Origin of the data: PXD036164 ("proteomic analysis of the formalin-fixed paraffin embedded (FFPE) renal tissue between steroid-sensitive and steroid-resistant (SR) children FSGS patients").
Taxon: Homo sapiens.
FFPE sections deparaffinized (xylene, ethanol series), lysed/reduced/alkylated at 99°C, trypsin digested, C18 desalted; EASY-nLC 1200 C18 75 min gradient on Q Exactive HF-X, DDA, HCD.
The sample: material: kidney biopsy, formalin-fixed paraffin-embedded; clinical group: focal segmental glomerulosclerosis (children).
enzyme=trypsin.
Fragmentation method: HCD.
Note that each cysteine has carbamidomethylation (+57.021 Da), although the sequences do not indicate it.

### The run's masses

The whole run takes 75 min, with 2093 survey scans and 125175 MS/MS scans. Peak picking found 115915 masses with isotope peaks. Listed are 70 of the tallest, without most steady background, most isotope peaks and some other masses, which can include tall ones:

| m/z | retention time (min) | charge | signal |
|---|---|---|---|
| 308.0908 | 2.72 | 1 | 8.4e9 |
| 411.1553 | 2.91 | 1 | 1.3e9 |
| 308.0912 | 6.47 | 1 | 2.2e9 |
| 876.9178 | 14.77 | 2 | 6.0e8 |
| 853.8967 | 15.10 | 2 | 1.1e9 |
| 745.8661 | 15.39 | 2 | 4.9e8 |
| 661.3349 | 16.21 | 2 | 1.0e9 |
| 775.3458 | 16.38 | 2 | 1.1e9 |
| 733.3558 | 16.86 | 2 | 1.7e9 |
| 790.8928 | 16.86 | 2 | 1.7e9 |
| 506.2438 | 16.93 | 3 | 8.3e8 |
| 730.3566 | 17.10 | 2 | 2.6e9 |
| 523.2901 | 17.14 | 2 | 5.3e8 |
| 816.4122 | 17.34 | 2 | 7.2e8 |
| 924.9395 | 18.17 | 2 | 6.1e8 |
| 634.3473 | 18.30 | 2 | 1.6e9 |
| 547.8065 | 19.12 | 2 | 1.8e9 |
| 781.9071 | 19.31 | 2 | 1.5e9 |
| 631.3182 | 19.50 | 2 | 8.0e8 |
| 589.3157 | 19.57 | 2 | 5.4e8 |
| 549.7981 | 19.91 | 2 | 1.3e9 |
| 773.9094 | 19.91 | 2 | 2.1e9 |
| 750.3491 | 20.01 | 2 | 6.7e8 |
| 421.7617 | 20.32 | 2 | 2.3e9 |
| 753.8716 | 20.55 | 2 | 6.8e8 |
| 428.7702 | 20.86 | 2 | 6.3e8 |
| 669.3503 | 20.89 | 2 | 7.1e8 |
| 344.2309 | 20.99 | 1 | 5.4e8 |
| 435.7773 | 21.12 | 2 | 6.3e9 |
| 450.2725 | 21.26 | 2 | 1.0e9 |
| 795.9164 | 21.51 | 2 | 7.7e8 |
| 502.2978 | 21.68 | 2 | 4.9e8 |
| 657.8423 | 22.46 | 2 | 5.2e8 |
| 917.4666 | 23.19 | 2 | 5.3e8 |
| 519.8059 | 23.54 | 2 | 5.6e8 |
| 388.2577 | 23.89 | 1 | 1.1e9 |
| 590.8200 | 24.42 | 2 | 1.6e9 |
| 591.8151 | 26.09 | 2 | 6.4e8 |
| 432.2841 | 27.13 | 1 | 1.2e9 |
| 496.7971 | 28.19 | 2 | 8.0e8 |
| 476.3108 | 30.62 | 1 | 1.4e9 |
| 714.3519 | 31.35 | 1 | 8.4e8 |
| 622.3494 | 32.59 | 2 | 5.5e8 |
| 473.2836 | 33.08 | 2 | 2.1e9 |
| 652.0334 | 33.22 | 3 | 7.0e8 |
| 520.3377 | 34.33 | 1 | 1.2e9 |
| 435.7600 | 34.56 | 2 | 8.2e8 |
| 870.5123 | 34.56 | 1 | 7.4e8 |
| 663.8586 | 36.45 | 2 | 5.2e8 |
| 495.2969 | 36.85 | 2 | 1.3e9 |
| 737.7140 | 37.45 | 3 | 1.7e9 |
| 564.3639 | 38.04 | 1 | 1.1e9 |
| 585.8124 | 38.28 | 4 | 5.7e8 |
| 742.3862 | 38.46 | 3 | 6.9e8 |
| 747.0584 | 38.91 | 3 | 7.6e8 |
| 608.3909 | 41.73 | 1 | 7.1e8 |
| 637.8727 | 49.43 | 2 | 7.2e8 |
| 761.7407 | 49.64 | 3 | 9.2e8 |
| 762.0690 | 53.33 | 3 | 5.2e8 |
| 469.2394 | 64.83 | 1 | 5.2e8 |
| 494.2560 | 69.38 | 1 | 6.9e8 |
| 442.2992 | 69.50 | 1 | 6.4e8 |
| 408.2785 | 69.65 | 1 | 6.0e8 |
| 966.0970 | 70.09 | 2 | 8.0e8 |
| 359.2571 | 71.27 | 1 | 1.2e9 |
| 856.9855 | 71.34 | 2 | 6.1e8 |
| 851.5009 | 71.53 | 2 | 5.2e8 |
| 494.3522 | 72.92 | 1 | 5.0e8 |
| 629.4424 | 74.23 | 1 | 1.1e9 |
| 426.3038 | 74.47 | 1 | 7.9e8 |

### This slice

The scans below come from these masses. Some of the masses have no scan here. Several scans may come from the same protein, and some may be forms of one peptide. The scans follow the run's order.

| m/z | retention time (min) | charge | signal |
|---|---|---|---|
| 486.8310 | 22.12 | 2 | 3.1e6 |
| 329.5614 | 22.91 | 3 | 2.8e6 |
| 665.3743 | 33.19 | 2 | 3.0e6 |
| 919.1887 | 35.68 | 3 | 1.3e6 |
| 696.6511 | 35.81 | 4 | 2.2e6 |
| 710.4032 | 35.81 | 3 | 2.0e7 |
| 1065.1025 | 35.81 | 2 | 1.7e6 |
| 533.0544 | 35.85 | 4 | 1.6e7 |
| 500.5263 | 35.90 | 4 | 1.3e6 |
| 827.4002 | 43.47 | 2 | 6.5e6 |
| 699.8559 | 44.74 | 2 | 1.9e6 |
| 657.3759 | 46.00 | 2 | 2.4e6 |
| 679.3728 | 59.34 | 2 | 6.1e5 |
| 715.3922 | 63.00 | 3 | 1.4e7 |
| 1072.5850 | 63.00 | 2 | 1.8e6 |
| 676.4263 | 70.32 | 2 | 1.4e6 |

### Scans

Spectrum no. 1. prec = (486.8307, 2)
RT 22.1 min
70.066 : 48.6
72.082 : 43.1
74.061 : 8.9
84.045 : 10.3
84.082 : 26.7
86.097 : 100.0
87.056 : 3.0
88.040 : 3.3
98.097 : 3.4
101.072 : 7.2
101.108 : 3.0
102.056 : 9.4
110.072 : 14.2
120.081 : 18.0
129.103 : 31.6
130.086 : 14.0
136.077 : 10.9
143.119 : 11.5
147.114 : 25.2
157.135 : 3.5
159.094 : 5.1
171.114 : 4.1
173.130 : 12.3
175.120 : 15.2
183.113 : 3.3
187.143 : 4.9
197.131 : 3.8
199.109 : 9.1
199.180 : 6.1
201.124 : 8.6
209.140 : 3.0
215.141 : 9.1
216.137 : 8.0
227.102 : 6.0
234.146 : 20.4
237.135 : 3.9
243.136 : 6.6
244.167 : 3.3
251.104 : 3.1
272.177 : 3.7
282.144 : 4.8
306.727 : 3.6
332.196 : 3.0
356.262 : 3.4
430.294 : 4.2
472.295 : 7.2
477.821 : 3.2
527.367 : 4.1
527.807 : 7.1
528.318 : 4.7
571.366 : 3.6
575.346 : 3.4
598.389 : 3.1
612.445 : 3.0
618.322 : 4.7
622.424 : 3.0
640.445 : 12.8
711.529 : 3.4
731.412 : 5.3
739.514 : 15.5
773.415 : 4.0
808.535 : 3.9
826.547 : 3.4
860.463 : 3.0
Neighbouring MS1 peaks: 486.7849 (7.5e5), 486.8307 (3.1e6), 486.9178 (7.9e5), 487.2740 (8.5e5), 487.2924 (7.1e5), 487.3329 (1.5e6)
Potential peptides:
1) KAIISLLSK, probability 85%
2) something else, probability 15%
Fragment annotation: 147.114 y1 +K, 234.146 y2 +S, 739.514 b7, 826.547 b8 +S, 129.103 y1-H2O, 130.086 y1-NH3, 216.137 y2-H2O, 183.113 b2-NH3, 808.535 b8-H2O, 101.108 a1, 477.821 precursor-H2O++, 84.082 immonium K-NH3, 86.097 immonium L/I

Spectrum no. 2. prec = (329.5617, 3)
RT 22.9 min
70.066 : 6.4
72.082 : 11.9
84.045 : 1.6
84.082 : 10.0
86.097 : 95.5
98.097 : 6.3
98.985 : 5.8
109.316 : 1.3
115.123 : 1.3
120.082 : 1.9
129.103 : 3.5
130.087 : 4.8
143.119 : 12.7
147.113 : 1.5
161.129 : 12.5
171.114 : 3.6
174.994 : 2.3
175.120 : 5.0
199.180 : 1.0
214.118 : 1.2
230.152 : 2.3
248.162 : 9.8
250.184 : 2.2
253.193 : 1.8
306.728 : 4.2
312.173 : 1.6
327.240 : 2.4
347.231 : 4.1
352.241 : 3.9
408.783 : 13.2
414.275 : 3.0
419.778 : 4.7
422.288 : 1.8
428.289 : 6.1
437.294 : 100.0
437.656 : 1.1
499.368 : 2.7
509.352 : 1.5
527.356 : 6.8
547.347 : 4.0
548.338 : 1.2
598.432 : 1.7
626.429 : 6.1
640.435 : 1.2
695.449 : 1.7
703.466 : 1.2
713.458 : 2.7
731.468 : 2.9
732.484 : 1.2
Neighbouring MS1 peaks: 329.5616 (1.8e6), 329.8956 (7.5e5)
Potential peptides:
1) K(+14.02)AIISLLSK, probability 65%
2) something else, probability 35%
Fragment annotation: 147.113 y1 +K, 347.231 y3 +LS, 547.347 y5 +SL, 327.240 b3 +K(+14.02)AI, 527.356 b5 +IS, 640.435 b6 +L, 129.103 y1-H2O, 130.087 y1-NH3, 509.352 b5-H2O, 115.123 a1, 84.082 immonium K-NH3, 86.097 immonium L/I

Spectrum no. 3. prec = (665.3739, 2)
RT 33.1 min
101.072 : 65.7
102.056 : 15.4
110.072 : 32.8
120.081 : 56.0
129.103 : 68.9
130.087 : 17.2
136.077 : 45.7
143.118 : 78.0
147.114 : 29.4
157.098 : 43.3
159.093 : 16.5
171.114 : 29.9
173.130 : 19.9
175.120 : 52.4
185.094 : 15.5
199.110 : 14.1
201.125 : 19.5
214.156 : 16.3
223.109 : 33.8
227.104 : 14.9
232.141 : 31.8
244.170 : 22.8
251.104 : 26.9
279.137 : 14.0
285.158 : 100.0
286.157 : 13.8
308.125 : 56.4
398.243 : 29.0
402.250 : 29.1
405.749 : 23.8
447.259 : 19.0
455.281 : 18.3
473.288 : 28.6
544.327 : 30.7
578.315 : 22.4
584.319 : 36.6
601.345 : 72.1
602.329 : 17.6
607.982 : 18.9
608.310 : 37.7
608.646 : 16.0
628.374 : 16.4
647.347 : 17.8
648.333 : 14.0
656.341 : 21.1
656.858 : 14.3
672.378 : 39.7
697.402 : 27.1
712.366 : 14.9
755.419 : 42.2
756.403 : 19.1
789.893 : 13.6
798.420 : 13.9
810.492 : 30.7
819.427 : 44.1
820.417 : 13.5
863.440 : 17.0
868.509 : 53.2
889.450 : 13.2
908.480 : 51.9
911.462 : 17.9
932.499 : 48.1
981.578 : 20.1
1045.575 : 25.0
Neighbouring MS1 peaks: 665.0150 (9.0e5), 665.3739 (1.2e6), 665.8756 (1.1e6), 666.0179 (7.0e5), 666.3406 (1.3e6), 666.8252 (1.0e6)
Potential peptides:
1) GVQILM(+15.99)QAAGLGR, probability 99%
Fragment annotation: 175.120 y1 +R, 232.141 y2 +G, 402.250 y4 +GL, 473.288 y5 +A, 544.327 y6 +A, 672.378 y7 +Q, 819.427 y8 +M(+15.99), 932.499 y9 +L, 1045.575 y10 +I, 157.098 b2 +GV, 285.158 b3 +Q, 398.243 b4 +I, 755.419 y8-CH4SO, 868.509 y9-CH4SO, 911.462 b9-NH3, 129.103 a2, 656.858 precursor-NH3++, 101.072 immonium Q

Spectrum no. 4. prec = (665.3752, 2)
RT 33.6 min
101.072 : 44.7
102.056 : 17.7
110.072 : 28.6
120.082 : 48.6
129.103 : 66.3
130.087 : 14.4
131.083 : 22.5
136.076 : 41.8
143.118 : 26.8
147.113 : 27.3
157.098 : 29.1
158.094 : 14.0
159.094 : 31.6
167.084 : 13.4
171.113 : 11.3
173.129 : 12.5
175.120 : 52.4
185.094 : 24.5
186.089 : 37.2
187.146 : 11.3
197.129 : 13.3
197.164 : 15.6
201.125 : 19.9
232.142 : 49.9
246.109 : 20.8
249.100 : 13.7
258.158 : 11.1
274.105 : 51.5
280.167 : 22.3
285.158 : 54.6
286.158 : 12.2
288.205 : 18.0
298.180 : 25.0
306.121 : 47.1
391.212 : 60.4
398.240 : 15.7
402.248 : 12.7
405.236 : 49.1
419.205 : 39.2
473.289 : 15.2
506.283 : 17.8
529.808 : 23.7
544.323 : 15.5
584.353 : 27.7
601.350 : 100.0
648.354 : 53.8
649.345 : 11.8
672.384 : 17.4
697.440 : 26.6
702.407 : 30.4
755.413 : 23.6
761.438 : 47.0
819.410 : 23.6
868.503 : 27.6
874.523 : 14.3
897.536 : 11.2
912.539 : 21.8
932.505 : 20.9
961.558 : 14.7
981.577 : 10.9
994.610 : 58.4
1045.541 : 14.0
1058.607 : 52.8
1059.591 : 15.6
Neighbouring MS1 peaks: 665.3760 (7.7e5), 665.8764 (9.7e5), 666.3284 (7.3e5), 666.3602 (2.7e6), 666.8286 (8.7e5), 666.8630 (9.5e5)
The same precursor as scan 3 and at about the same time. Shared peaks include that scan's b4, y1, y2, y4, y5, y6, y7 and y9.
Potential peptides:
1) GVQILM(+15.99)QAAGLGR, probability 99%
Fragment annotation: 175.120 y1 +R, 232.142 y2 +G, 402.248 y4 +GL, 473.289 y5 +A, 544.323 y6 +A, 672.384 y7 +Q, 932.505 y9 +LM(+15.99), 157.098 b2 +GV, 285.158 b3 +Q, 398.240 b4 +I, 158.094 y1-NH3, 868.503 y9-CH4SO, 129.103 a2, 101.072 immonium Q

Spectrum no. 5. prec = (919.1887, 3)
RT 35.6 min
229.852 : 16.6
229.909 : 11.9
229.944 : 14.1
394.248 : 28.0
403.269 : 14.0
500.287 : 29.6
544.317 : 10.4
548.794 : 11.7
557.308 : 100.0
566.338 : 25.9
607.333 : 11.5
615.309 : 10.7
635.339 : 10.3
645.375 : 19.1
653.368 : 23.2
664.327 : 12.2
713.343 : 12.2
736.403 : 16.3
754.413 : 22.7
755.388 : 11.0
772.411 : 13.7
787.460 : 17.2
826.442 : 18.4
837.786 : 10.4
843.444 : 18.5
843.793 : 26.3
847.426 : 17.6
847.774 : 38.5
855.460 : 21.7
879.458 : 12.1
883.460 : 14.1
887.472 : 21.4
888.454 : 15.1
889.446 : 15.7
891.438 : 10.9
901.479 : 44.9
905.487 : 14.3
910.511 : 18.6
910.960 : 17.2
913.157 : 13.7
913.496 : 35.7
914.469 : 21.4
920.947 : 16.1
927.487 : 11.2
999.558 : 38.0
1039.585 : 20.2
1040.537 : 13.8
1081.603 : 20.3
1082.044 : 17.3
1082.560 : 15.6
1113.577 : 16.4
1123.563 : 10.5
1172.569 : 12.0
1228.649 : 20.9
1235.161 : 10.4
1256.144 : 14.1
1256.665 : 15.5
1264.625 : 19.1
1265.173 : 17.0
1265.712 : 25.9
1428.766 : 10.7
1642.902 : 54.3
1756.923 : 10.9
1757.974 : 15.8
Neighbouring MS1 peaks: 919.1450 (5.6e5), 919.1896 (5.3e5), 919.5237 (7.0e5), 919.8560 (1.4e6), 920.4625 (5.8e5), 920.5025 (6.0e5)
Potential peptides:
1) VKPIRPIGIFSGYVENPDKTAANIR, probability 60%
2) something else, probability 40%
Fragment annotation: 544.317 y5, 645.375 y6 +T, 1228.649 y11, 891.438 y16++, 1082.560 y10-NH3, 913.496 precursor-NH3+++

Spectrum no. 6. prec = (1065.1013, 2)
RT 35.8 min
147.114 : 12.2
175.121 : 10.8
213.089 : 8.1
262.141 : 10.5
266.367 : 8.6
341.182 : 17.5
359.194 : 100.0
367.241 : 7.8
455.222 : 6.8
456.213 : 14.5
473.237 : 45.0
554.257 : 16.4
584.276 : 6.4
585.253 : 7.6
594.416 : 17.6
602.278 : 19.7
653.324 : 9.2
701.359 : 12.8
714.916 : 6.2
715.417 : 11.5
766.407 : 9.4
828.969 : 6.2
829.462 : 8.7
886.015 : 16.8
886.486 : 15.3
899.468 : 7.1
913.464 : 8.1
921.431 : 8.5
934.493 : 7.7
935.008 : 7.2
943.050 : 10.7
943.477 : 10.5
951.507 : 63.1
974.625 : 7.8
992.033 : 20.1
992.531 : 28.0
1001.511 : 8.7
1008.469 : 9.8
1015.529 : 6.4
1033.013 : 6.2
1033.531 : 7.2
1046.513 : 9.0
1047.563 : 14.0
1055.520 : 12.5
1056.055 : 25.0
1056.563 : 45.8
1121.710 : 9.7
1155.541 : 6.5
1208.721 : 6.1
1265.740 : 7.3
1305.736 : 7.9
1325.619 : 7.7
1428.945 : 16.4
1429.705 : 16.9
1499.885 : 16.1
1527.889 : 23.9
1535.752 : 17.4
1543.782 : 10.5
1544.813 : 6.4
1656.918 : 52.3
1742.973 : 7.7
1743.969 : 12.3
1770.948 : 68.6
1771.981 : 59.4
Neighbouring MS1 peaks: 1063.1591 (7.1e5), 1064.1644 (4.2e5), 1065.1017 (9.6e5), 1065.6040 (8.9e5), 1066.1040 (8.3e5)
Potential peptides:
1) VKPIRPIGIFSGYVENPDK, probability 99%
Fragment annotation: 147.114 y1 +K, 262.141 y2 +D, 359.194 y3 +P, 473.237 y4 +N, 602.278 y5 +E, 701.359 y6 +V, 921.431 y8 +GY, 1008.469 y9 +S, 1155.541 y10 +F, 1325.619 y12 +GI, 1535.752 y14 +PI, 951.507 y17++ +PIR, 594.416 b5, 1121.710 b10, 714.916 b13++ +SGY, 1527.889 b14 +V, 1656.918 b15 +E, 828.969 b15++, 886.015 b16++ +N, 992.033 b18++ +PD, 341.182 y3-H2O, 455.222 y4-H2O, 456.213 y4-NH3, 584.276 y5-H2O, 585.253 y5-NH3, 1056.563 precursor-NH3++, 213.089 internal PD, 992.531 b18++ 13C

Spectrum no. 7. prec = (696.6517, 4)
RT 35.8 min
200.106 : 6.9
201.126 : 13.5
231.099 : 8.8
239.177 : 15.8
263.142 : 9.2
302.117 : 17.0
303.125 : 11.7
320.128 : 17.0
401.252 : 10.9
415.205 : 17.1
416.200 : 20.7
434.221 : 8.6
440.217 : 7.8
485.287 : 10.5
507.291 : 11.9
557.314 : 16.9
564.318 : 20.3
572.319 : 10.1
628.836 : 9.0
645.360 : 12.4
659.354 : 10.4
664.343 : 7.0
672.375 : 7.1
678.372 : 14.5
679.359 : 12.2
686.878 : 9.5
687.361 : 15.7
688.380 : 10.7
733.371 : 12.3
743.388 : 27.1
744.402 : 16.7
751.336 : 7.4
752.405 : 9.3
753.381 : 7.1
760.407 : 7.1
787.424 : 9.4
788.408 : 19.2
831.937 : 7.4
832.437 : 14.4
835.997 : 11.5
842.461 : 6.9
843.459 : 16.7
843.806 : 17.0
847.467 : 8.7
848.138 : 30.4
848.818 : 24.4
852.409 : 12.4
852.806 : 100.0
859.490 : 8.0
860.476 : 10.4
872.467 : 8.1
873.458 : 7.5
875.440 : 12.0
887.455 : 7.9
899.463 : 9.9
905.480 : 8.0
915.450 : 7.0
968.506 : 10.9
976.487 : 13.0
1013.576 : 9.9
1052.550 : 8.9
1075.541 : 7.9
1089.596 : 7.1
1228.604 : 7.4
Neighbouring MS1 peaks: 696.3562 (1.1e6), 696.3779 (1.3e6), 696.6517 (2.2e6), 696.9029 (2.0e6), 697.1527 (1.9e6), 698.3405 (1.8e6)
Potential peptides:
1) VKPIRPIGIFSGYVENPDK(+28.03)TAANIR, probability 40%
2) something else, probability 60%
Fragment annotation: 645.360 y6, 401.252 y7++ +K(+28.03), 1013.576 y9 +PD, 507.291 y9++, 564.318 y10++ +N, 628.836 y11++ +E, 678.372 y12++ +V, 788.408 y14++ +GY, 831.937 y15++ +S, 852.806 y23+++, 440.217 internal VENP, 832.437 y15++ 13C

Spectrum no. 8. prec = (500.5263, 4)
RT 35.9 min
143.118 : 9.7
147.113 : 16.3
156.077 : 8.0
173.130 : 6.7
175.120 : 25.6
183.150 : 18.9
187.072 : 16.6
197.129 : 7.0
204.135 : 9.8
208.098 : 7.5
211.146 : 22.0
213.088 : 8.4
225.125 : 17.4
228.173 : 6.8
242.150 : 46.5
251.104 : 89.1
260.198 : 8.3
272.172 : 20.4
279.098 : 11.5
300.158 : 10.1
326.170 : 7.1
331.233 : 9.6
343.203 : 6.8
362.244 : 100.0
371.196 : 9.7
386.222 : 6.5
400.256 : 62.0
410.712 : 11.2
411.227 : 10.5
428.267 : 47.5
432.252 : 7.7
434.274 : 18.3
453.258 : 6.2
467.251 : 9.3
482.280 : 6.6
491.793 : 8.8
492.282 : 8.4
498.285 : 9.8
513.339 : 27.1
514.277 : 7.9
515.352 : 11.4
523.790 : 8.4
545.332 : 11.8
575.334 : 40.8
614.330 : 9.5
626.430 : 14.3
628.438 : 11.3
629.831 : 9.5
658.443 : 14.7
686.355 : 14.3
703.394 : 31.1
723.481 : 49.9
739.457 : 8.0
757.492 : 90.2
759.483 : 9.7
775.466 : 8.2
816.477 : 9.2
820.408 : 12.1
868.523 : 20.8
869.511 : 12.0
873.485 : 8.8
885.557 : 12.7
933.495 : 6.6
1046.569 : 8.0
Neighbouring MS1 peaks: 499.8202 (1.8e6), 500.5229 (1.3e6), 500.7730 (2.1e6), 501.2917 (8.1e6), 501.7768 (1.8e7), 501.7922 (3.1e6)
Potential peptides:
1) LGFHEVHILPDINQNPR, probability 90%
Fragment annotation: 175.120 y1 +R, 272.172 y2 +P, 386.222 y3 +N, 514.277 y4 +Q, 820.408 b7, 410.712 b7++, 933.495 b8 +I, 467.251 b8++, 1046.569 b9 +L, 523.790 b9++, 629.831 b11++ +PD, 143.118 a2

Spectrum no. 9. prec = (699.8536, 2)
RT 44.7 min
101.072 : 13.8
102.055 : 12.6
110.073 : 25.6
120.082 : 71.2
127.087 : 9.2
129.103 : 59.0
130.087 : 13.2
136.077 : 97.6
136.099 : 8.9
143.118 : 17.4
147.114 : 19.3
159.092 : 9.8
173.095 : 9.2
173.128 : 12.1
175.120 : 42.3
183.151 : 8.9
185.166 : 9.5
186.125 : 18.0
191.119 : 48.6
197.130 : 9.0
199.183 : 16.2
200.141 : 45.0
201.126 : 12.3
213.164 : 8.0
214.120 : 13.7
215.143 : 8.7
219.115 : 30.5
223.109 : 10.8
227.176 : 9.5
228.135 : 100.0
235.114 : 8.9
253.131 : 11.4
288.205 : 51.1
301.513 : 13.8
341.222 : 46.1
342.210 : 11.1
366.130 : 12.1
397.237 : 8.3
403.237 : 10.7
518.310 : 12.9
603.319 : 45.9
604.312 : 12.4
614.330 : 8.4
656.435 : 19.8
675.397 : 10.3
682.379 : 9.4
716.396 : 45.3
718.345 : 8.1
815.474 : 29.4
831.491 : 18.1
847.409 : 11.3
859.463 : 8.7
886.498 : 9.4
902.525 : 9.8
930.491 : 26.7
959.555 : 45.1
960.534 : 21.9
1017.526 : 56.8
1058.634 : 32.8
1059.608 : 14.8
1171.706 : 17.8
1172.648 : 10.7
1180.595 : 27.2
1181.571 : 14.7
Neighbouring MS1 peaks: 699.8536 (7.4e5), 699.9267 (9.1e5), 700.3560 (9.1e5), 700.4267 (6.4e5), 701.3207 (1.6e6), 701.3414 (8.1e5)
Potential peptides:
1) AFYSDVIAEDLR, probability 99%
Fragment annotation: 175.120 y1 +R, 288.205 y2 +L, 403.237 y3 +D, 603.319 y5 +AE, 716.396 y6 +I, 815.474 y7 +V, 930.491 y8 +D, 1017.526 y9 +S, 1180.595 y10 +Y, 219.115 b2 +AF, 191.119 a2, 366.130 internal YSD, 102.055 immonium E, 120.082 immonium F, 136.077 immonium Y

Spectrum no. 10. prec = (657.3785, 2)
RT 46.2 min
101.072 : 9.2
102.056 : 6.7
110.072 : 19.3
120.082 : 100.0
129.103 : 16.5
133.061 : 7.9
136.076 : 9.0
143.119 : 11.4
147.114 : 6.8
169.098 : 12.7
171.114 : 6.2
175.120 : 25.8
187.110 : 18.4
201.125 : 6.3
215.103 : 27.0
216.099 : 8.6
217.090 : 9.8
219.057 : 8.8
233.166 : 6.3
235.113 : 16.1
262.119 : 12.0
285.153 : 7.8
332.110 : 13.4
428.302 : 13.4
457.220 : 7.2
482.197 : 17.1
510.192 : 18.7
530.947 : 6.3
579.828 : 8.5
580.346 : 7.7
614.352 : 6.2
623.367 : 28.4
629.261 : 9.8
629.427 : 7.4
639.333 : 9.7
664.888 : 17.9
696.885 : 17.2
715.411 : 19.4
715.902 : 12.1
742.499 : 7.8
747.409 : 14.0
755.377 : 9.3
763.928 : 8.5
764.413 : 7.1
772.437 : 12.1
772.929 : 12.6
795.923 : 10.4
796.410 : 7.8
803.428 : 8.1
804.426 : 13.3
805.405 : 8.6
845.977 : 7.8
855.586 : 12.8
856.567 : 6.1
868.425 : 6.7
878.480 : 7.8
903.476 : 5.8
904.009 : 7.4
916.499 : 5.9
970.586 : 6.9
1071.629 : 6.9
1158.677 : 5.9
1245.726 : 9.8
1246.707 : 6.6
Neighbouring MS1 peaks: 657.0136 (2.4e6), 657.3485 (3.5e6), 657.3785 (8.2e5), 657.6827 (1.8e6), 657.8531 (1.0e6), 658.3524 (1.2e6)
Compared with scan 3, the neutral mass is about 15.99 Da lighter. Shared peaks include scan 3's b3 and y1. Moved by the same mass: scan 3's y8 to 803.428, y9 to 916.499.
Potential peptides:
1) GVQILMQAAGLGR, probability 90%
Fragment annotation: 175.120 y1 +R, 803.428 y8, 916.499 y9 +L, 285.153 b3 +GVQ, 129.103 a2, 101.072 immonium Q

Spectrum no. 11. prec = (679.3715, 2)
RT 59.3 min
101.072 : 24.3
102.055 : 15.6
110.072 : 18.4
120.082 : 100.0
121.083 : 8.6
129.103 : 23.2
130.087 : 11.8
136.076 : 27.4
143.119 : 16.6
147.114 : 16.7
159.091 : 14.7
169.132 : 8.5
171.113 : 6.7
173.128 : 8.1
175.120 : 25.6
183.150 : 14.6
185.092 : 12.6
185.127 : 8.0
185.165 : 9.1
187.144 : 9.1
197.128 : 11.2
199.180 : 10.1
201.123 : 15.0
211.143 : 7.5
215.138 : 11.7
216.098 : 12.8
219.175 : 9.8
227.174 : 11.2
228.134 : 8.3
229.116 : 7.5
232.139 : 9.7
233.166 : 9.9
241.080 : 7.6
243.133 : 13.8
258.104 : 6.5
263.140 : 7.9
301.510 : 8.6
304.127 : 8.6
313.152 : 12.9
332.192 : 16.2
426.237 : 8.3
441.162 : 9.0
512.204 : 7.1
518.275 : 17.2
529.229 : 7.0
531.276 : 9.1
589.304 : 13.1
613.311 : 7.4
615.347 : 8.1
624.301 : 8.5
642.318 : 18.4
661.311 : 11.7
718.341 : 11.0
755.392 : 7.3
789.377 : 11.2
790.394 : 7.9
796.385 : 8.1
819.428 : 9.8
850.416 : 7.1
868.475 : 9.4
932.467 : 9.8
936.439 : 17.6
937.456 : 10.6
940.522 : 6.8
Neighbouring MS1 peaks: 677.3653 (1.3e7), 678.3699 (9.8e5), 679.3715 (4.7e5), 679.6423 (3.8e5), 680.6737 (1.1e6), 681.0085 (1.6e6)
Potential peptides:
1) (+27.99)-GVQILM(+15.99)QAAGLGR, probability 40%
2) something else, probability 60%
Fragment annotation: 175.120 y1 +R, 232.139 y2 +G, 819.428 y8, 185.092 b2 +(+27.99)-GV, 313.152 b3 +Q, 426.237 b4 +I, 101.072 immonium Q

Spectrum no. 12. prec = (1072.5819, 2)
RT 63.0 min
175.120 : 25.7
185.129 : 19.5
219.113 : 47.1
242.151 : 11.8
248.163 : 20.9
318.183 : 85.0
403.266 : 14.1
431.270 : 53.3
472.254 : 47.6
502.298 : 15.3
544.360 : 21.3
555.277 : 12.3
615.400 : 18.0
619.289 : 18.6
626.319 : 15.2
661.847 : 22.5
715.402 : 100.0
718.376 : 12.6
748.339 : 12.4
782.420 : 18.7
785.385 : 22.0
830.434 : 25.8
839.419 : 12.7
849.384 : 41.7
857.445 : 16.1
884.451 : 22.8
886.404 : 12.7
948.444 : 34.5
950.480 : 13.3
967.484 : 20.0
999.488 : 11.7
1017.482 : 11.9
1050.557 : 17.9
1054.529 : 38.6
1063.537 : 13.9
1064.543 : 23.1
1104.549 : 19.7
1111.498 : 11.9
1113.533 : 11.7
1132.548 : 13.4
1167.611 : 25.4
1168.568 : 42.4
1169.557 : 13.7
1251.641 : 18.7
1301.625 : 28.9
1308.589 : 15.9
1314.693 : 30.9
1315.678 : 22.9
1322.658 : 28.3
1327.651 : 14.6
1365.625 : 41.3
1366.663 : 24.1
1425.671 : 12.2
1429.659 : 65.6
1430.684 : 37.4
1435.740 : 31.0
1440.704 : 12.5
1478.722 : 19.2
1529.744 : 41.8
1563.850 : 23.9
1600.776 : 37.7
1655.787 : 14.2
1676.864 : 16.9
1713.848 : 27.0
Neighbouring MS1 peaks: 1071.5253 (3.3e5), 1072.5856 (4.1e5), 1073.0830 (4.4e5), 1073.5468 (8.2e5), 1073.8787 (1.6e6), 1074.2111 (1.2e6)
Potential peptides:
1) AFVILASQFLSHDPEQLTK, probability 99%
Fragment annotation: 248.163 y2 +TK, 715.402 y6, 830.434 y7 +D, 967.484 y8 +H, 1054.529 y9 +S, 1167.611 y10 +L, 1314.693 y11 +F, 1529.744 y13 +SQ, 1600.776 y14 +A, 1713.848 y15 +L, 857.445 y15++, 219.113 b2 +AF, 318.183 b3 +V, 431.270 b4 +I, 544.360 b5 +L, 615.400 b6 +A, 950.480 y8-NH3
Likely co-fragmented peptide: LAASEAATAISHQAIQILGGM(+15.99)GYVTEM(+15.99)PAER/3 at m/z 1073.54, with 175.120 y1, 185.129 b2, 472.254 y4, 619.289 y5, 748.339 y6, 849.384 y7, 1251.641 b13, 1655.787 y15

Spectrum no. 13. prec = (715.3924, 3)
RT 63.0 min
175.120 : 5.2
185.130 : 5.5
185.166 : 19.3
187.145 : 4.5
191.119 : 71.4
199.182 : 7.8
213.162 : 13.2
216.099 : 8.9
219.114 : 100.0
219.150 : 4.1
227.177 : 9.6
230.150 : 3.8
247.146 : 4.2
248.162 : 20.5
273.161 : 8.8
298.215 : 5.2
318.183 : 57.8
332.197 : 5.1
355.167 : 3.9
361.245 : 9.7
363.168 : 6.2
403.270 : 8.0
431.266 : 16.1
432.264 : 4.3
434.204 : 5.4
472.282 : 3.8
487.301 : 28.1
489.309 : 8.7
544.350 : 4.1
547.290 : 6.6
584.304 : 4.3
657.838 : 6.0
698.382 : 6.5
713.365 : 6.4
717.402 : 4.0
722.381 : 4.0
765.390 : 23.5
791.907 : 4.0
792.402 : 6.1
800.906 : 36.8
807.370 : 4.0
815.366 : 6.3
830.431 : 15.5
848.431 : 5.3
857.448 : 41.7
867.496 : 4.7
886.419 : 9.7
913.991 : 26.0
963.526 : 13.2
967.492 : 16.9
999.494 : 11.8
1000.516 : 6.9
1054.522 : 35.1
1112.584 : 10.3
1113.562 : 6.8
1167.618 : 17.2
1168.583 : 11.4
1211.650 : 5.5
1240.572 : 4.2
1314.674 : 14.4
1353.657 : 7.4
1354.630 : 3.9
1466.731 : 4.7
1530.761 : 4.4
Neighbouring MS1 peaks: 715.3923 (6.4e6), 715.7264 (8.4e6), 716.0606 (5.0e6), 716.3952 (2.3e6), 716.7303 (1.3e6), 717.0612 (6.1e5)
The same neutral mass as scan 12, in a different charge state and at about the same time. The peaks in common include scan 12's b5, y2, y7, y8, y9, y10, y11 and y15++.
Potential peptides:
1) AFVILASQFLSHDPEQLTK, probability 99%
Fragment annotation: 248.162 y2 +TK, 361.245 y3 +L, 489.309 y4 +Q, 830.431 y7 +DPE, 967.492 y8 +H, 1054.522 y9 +S, 1167.618 y10 +L, 584.304 y10++, 1314.674 y11 +F, 657.838 y11++, 765.390 y13++ +SQ, 800.906 y14++ +A, 857.448 y15++ +L, 913.991 y16++ +I, 963.526 y17++ +V, 219.114 b2 +AF, 318.183 b3 +V, 431.266 b4 +I, 544.350 b5 +L, 230.150 y2-H2O, 472.282 y4-NH3, 698.382 y6-NH3, 713.365 y12-NH3++, 791.907 y14-H2O++, 792.402 y14-NH3++, 191.119 a2, 403.270 a4, 185.130 internal LA, 185.166 internal VI-CO, 199.182 internal IL-CO, 213.162 internal VI, 216.099 internal SQ, 219.150 internal FV-CO, 227.177 internal IL, 247.146 internal FV, 298.215 internal ILA, 363.168 internal SQF, 434.204 internal ASQF

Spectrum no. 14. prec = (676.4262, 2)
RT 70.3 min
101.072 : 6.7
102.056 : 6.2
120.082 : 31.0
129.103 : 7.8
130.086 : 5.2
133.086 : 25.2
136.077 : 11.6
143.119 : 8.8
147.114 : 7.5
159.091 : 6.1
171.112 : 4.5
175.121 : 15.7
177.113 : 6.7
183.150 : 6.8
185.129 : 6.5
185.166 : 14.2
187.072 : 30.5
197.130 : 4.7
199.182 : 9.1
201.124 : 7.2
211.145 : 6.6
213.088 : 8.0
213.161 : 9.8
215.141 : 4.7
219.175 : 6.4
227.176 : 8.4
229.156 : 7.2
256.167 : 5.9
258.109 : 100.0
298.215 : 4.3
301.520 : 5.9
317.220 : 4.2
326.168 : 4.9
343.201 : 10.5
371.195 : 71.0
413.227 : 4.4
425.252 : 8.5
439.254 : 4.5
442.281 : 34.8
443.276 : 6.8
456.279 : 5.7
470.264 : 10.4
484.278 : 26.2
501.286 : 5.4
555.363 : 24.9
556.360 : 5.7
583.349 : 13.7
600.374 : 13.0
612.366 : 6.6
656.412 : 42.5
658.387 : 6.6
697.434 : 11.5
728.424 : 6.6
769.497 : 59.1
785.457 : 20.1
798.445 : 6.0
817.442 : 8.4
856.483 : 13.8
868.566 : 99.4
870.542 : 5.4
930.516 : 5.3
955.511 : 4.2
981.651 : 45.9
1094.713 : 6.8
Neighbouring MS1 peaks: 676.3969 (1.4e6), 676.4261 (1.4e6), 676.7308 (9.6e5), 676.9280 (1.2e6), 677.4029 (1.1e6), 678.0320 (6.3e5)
Potential peptides:
1) DAALIVITLPIGR, probability 99%
Fragment annotation: 175.121 y1 +R, 442.281 y4 +PIG, 555.363 y5 +L, 656.412 y6 +T, 769.497 y7 +I, 868.566 y8 +V, 981.651 y9 +I, 187.072 b2 +DA, 258.109 b3 +A, 371.195 b4 +L, 484.278 b5 +I, 583.349 b6 +V, 425.252 y4-NH3, 343.201 a4, 143.119 internal IG-CO, 171.112 internal IG, 183.150 internal LP-CO, 185.129 internal AL, 185.166 internal IV-CO, 197.130 internal IT-H2O, 199.182 internal LI-CO, 211.145 internal LP, 213.161 internal IV, 215.141 internal IT, 227.176 internal LI, 256.167 internal AAL, 298.215 internal ALI

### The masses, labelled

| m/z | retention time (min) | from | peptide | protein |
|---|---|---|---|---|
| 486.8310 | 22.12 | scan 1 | KAIISLLSK | SLC12A3 |
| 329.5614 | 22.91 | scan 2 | K(+14.02)AIISLLSK (uncertain) | SLC12A3, if the peptide is right |
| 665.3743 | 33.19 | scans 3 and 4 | GVQILM(+15.99)QAAGLGR | SLC12A3 |
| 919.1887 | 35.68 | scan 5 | VKPIRPIGIFSGYVENPDKTAANIR (uncertain) | ACSM2B, if the peptide is right |
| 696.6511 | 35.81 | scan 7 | VKPIRPIGIFSGYVENPDK(+28.03)TAANIR (only a guess) | ACSM2B, if the peptide is right |
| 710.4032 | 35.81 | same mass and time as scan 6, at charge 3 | VKPIRPIGIFSGYVENPDK | ACSM2B |
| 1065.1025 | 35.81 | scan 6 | VKPIRPIGIFSGYVENPDK | ACSM2B |
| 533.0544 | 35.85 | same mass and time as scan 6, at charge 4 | VKPIRPIGIFSGYVENPDK | ACSM2B |
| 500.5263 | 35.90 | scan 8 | LGFHEVHILPDINQNPR | SLC12A3 |
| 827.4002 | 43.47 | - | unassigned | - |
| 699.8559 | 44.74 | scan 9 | AFYSDVIAEDLR | SLC12A3 |
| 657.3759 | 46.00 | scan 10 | GVQILMQAAGLGR | SLC12A3 |
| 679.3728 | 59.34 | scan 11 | (+27.99)-GVQILM(+15.99)QAAGLGR (only a guess) | SLC12A3, if the peptide is right |
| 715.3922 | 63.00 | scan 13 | AFVILASQFLSHDPEQLTK | ACSM2B |
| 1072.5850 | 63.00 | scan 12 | AFVILASQFLSHDPEQLTK | ACSM2B |
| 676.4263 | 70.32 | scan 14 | DAALIVITLPIGR | SLC12A3 |

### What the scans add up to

- Scans 1, 3, 4, 8, 9, 10 and 14: 5 peptides of Solute carrier family 12 member 3 (SLC12A3, P55017). These scans cover residues 707-718, 720-732, 877-885, 888-904 and 969-981 of its 1021 residues. Scans 2 and 11 may belong here too.
- Scans 6, 12 and 13: 2 peptides of Acyl-coenzyme A synthetase ACSM2B, mitochondrial (ACSM2B, Q68CK6). These scans cover residues 414-432 and 507-525 of its 577 residues. Scans 5 and 7 may belong here too.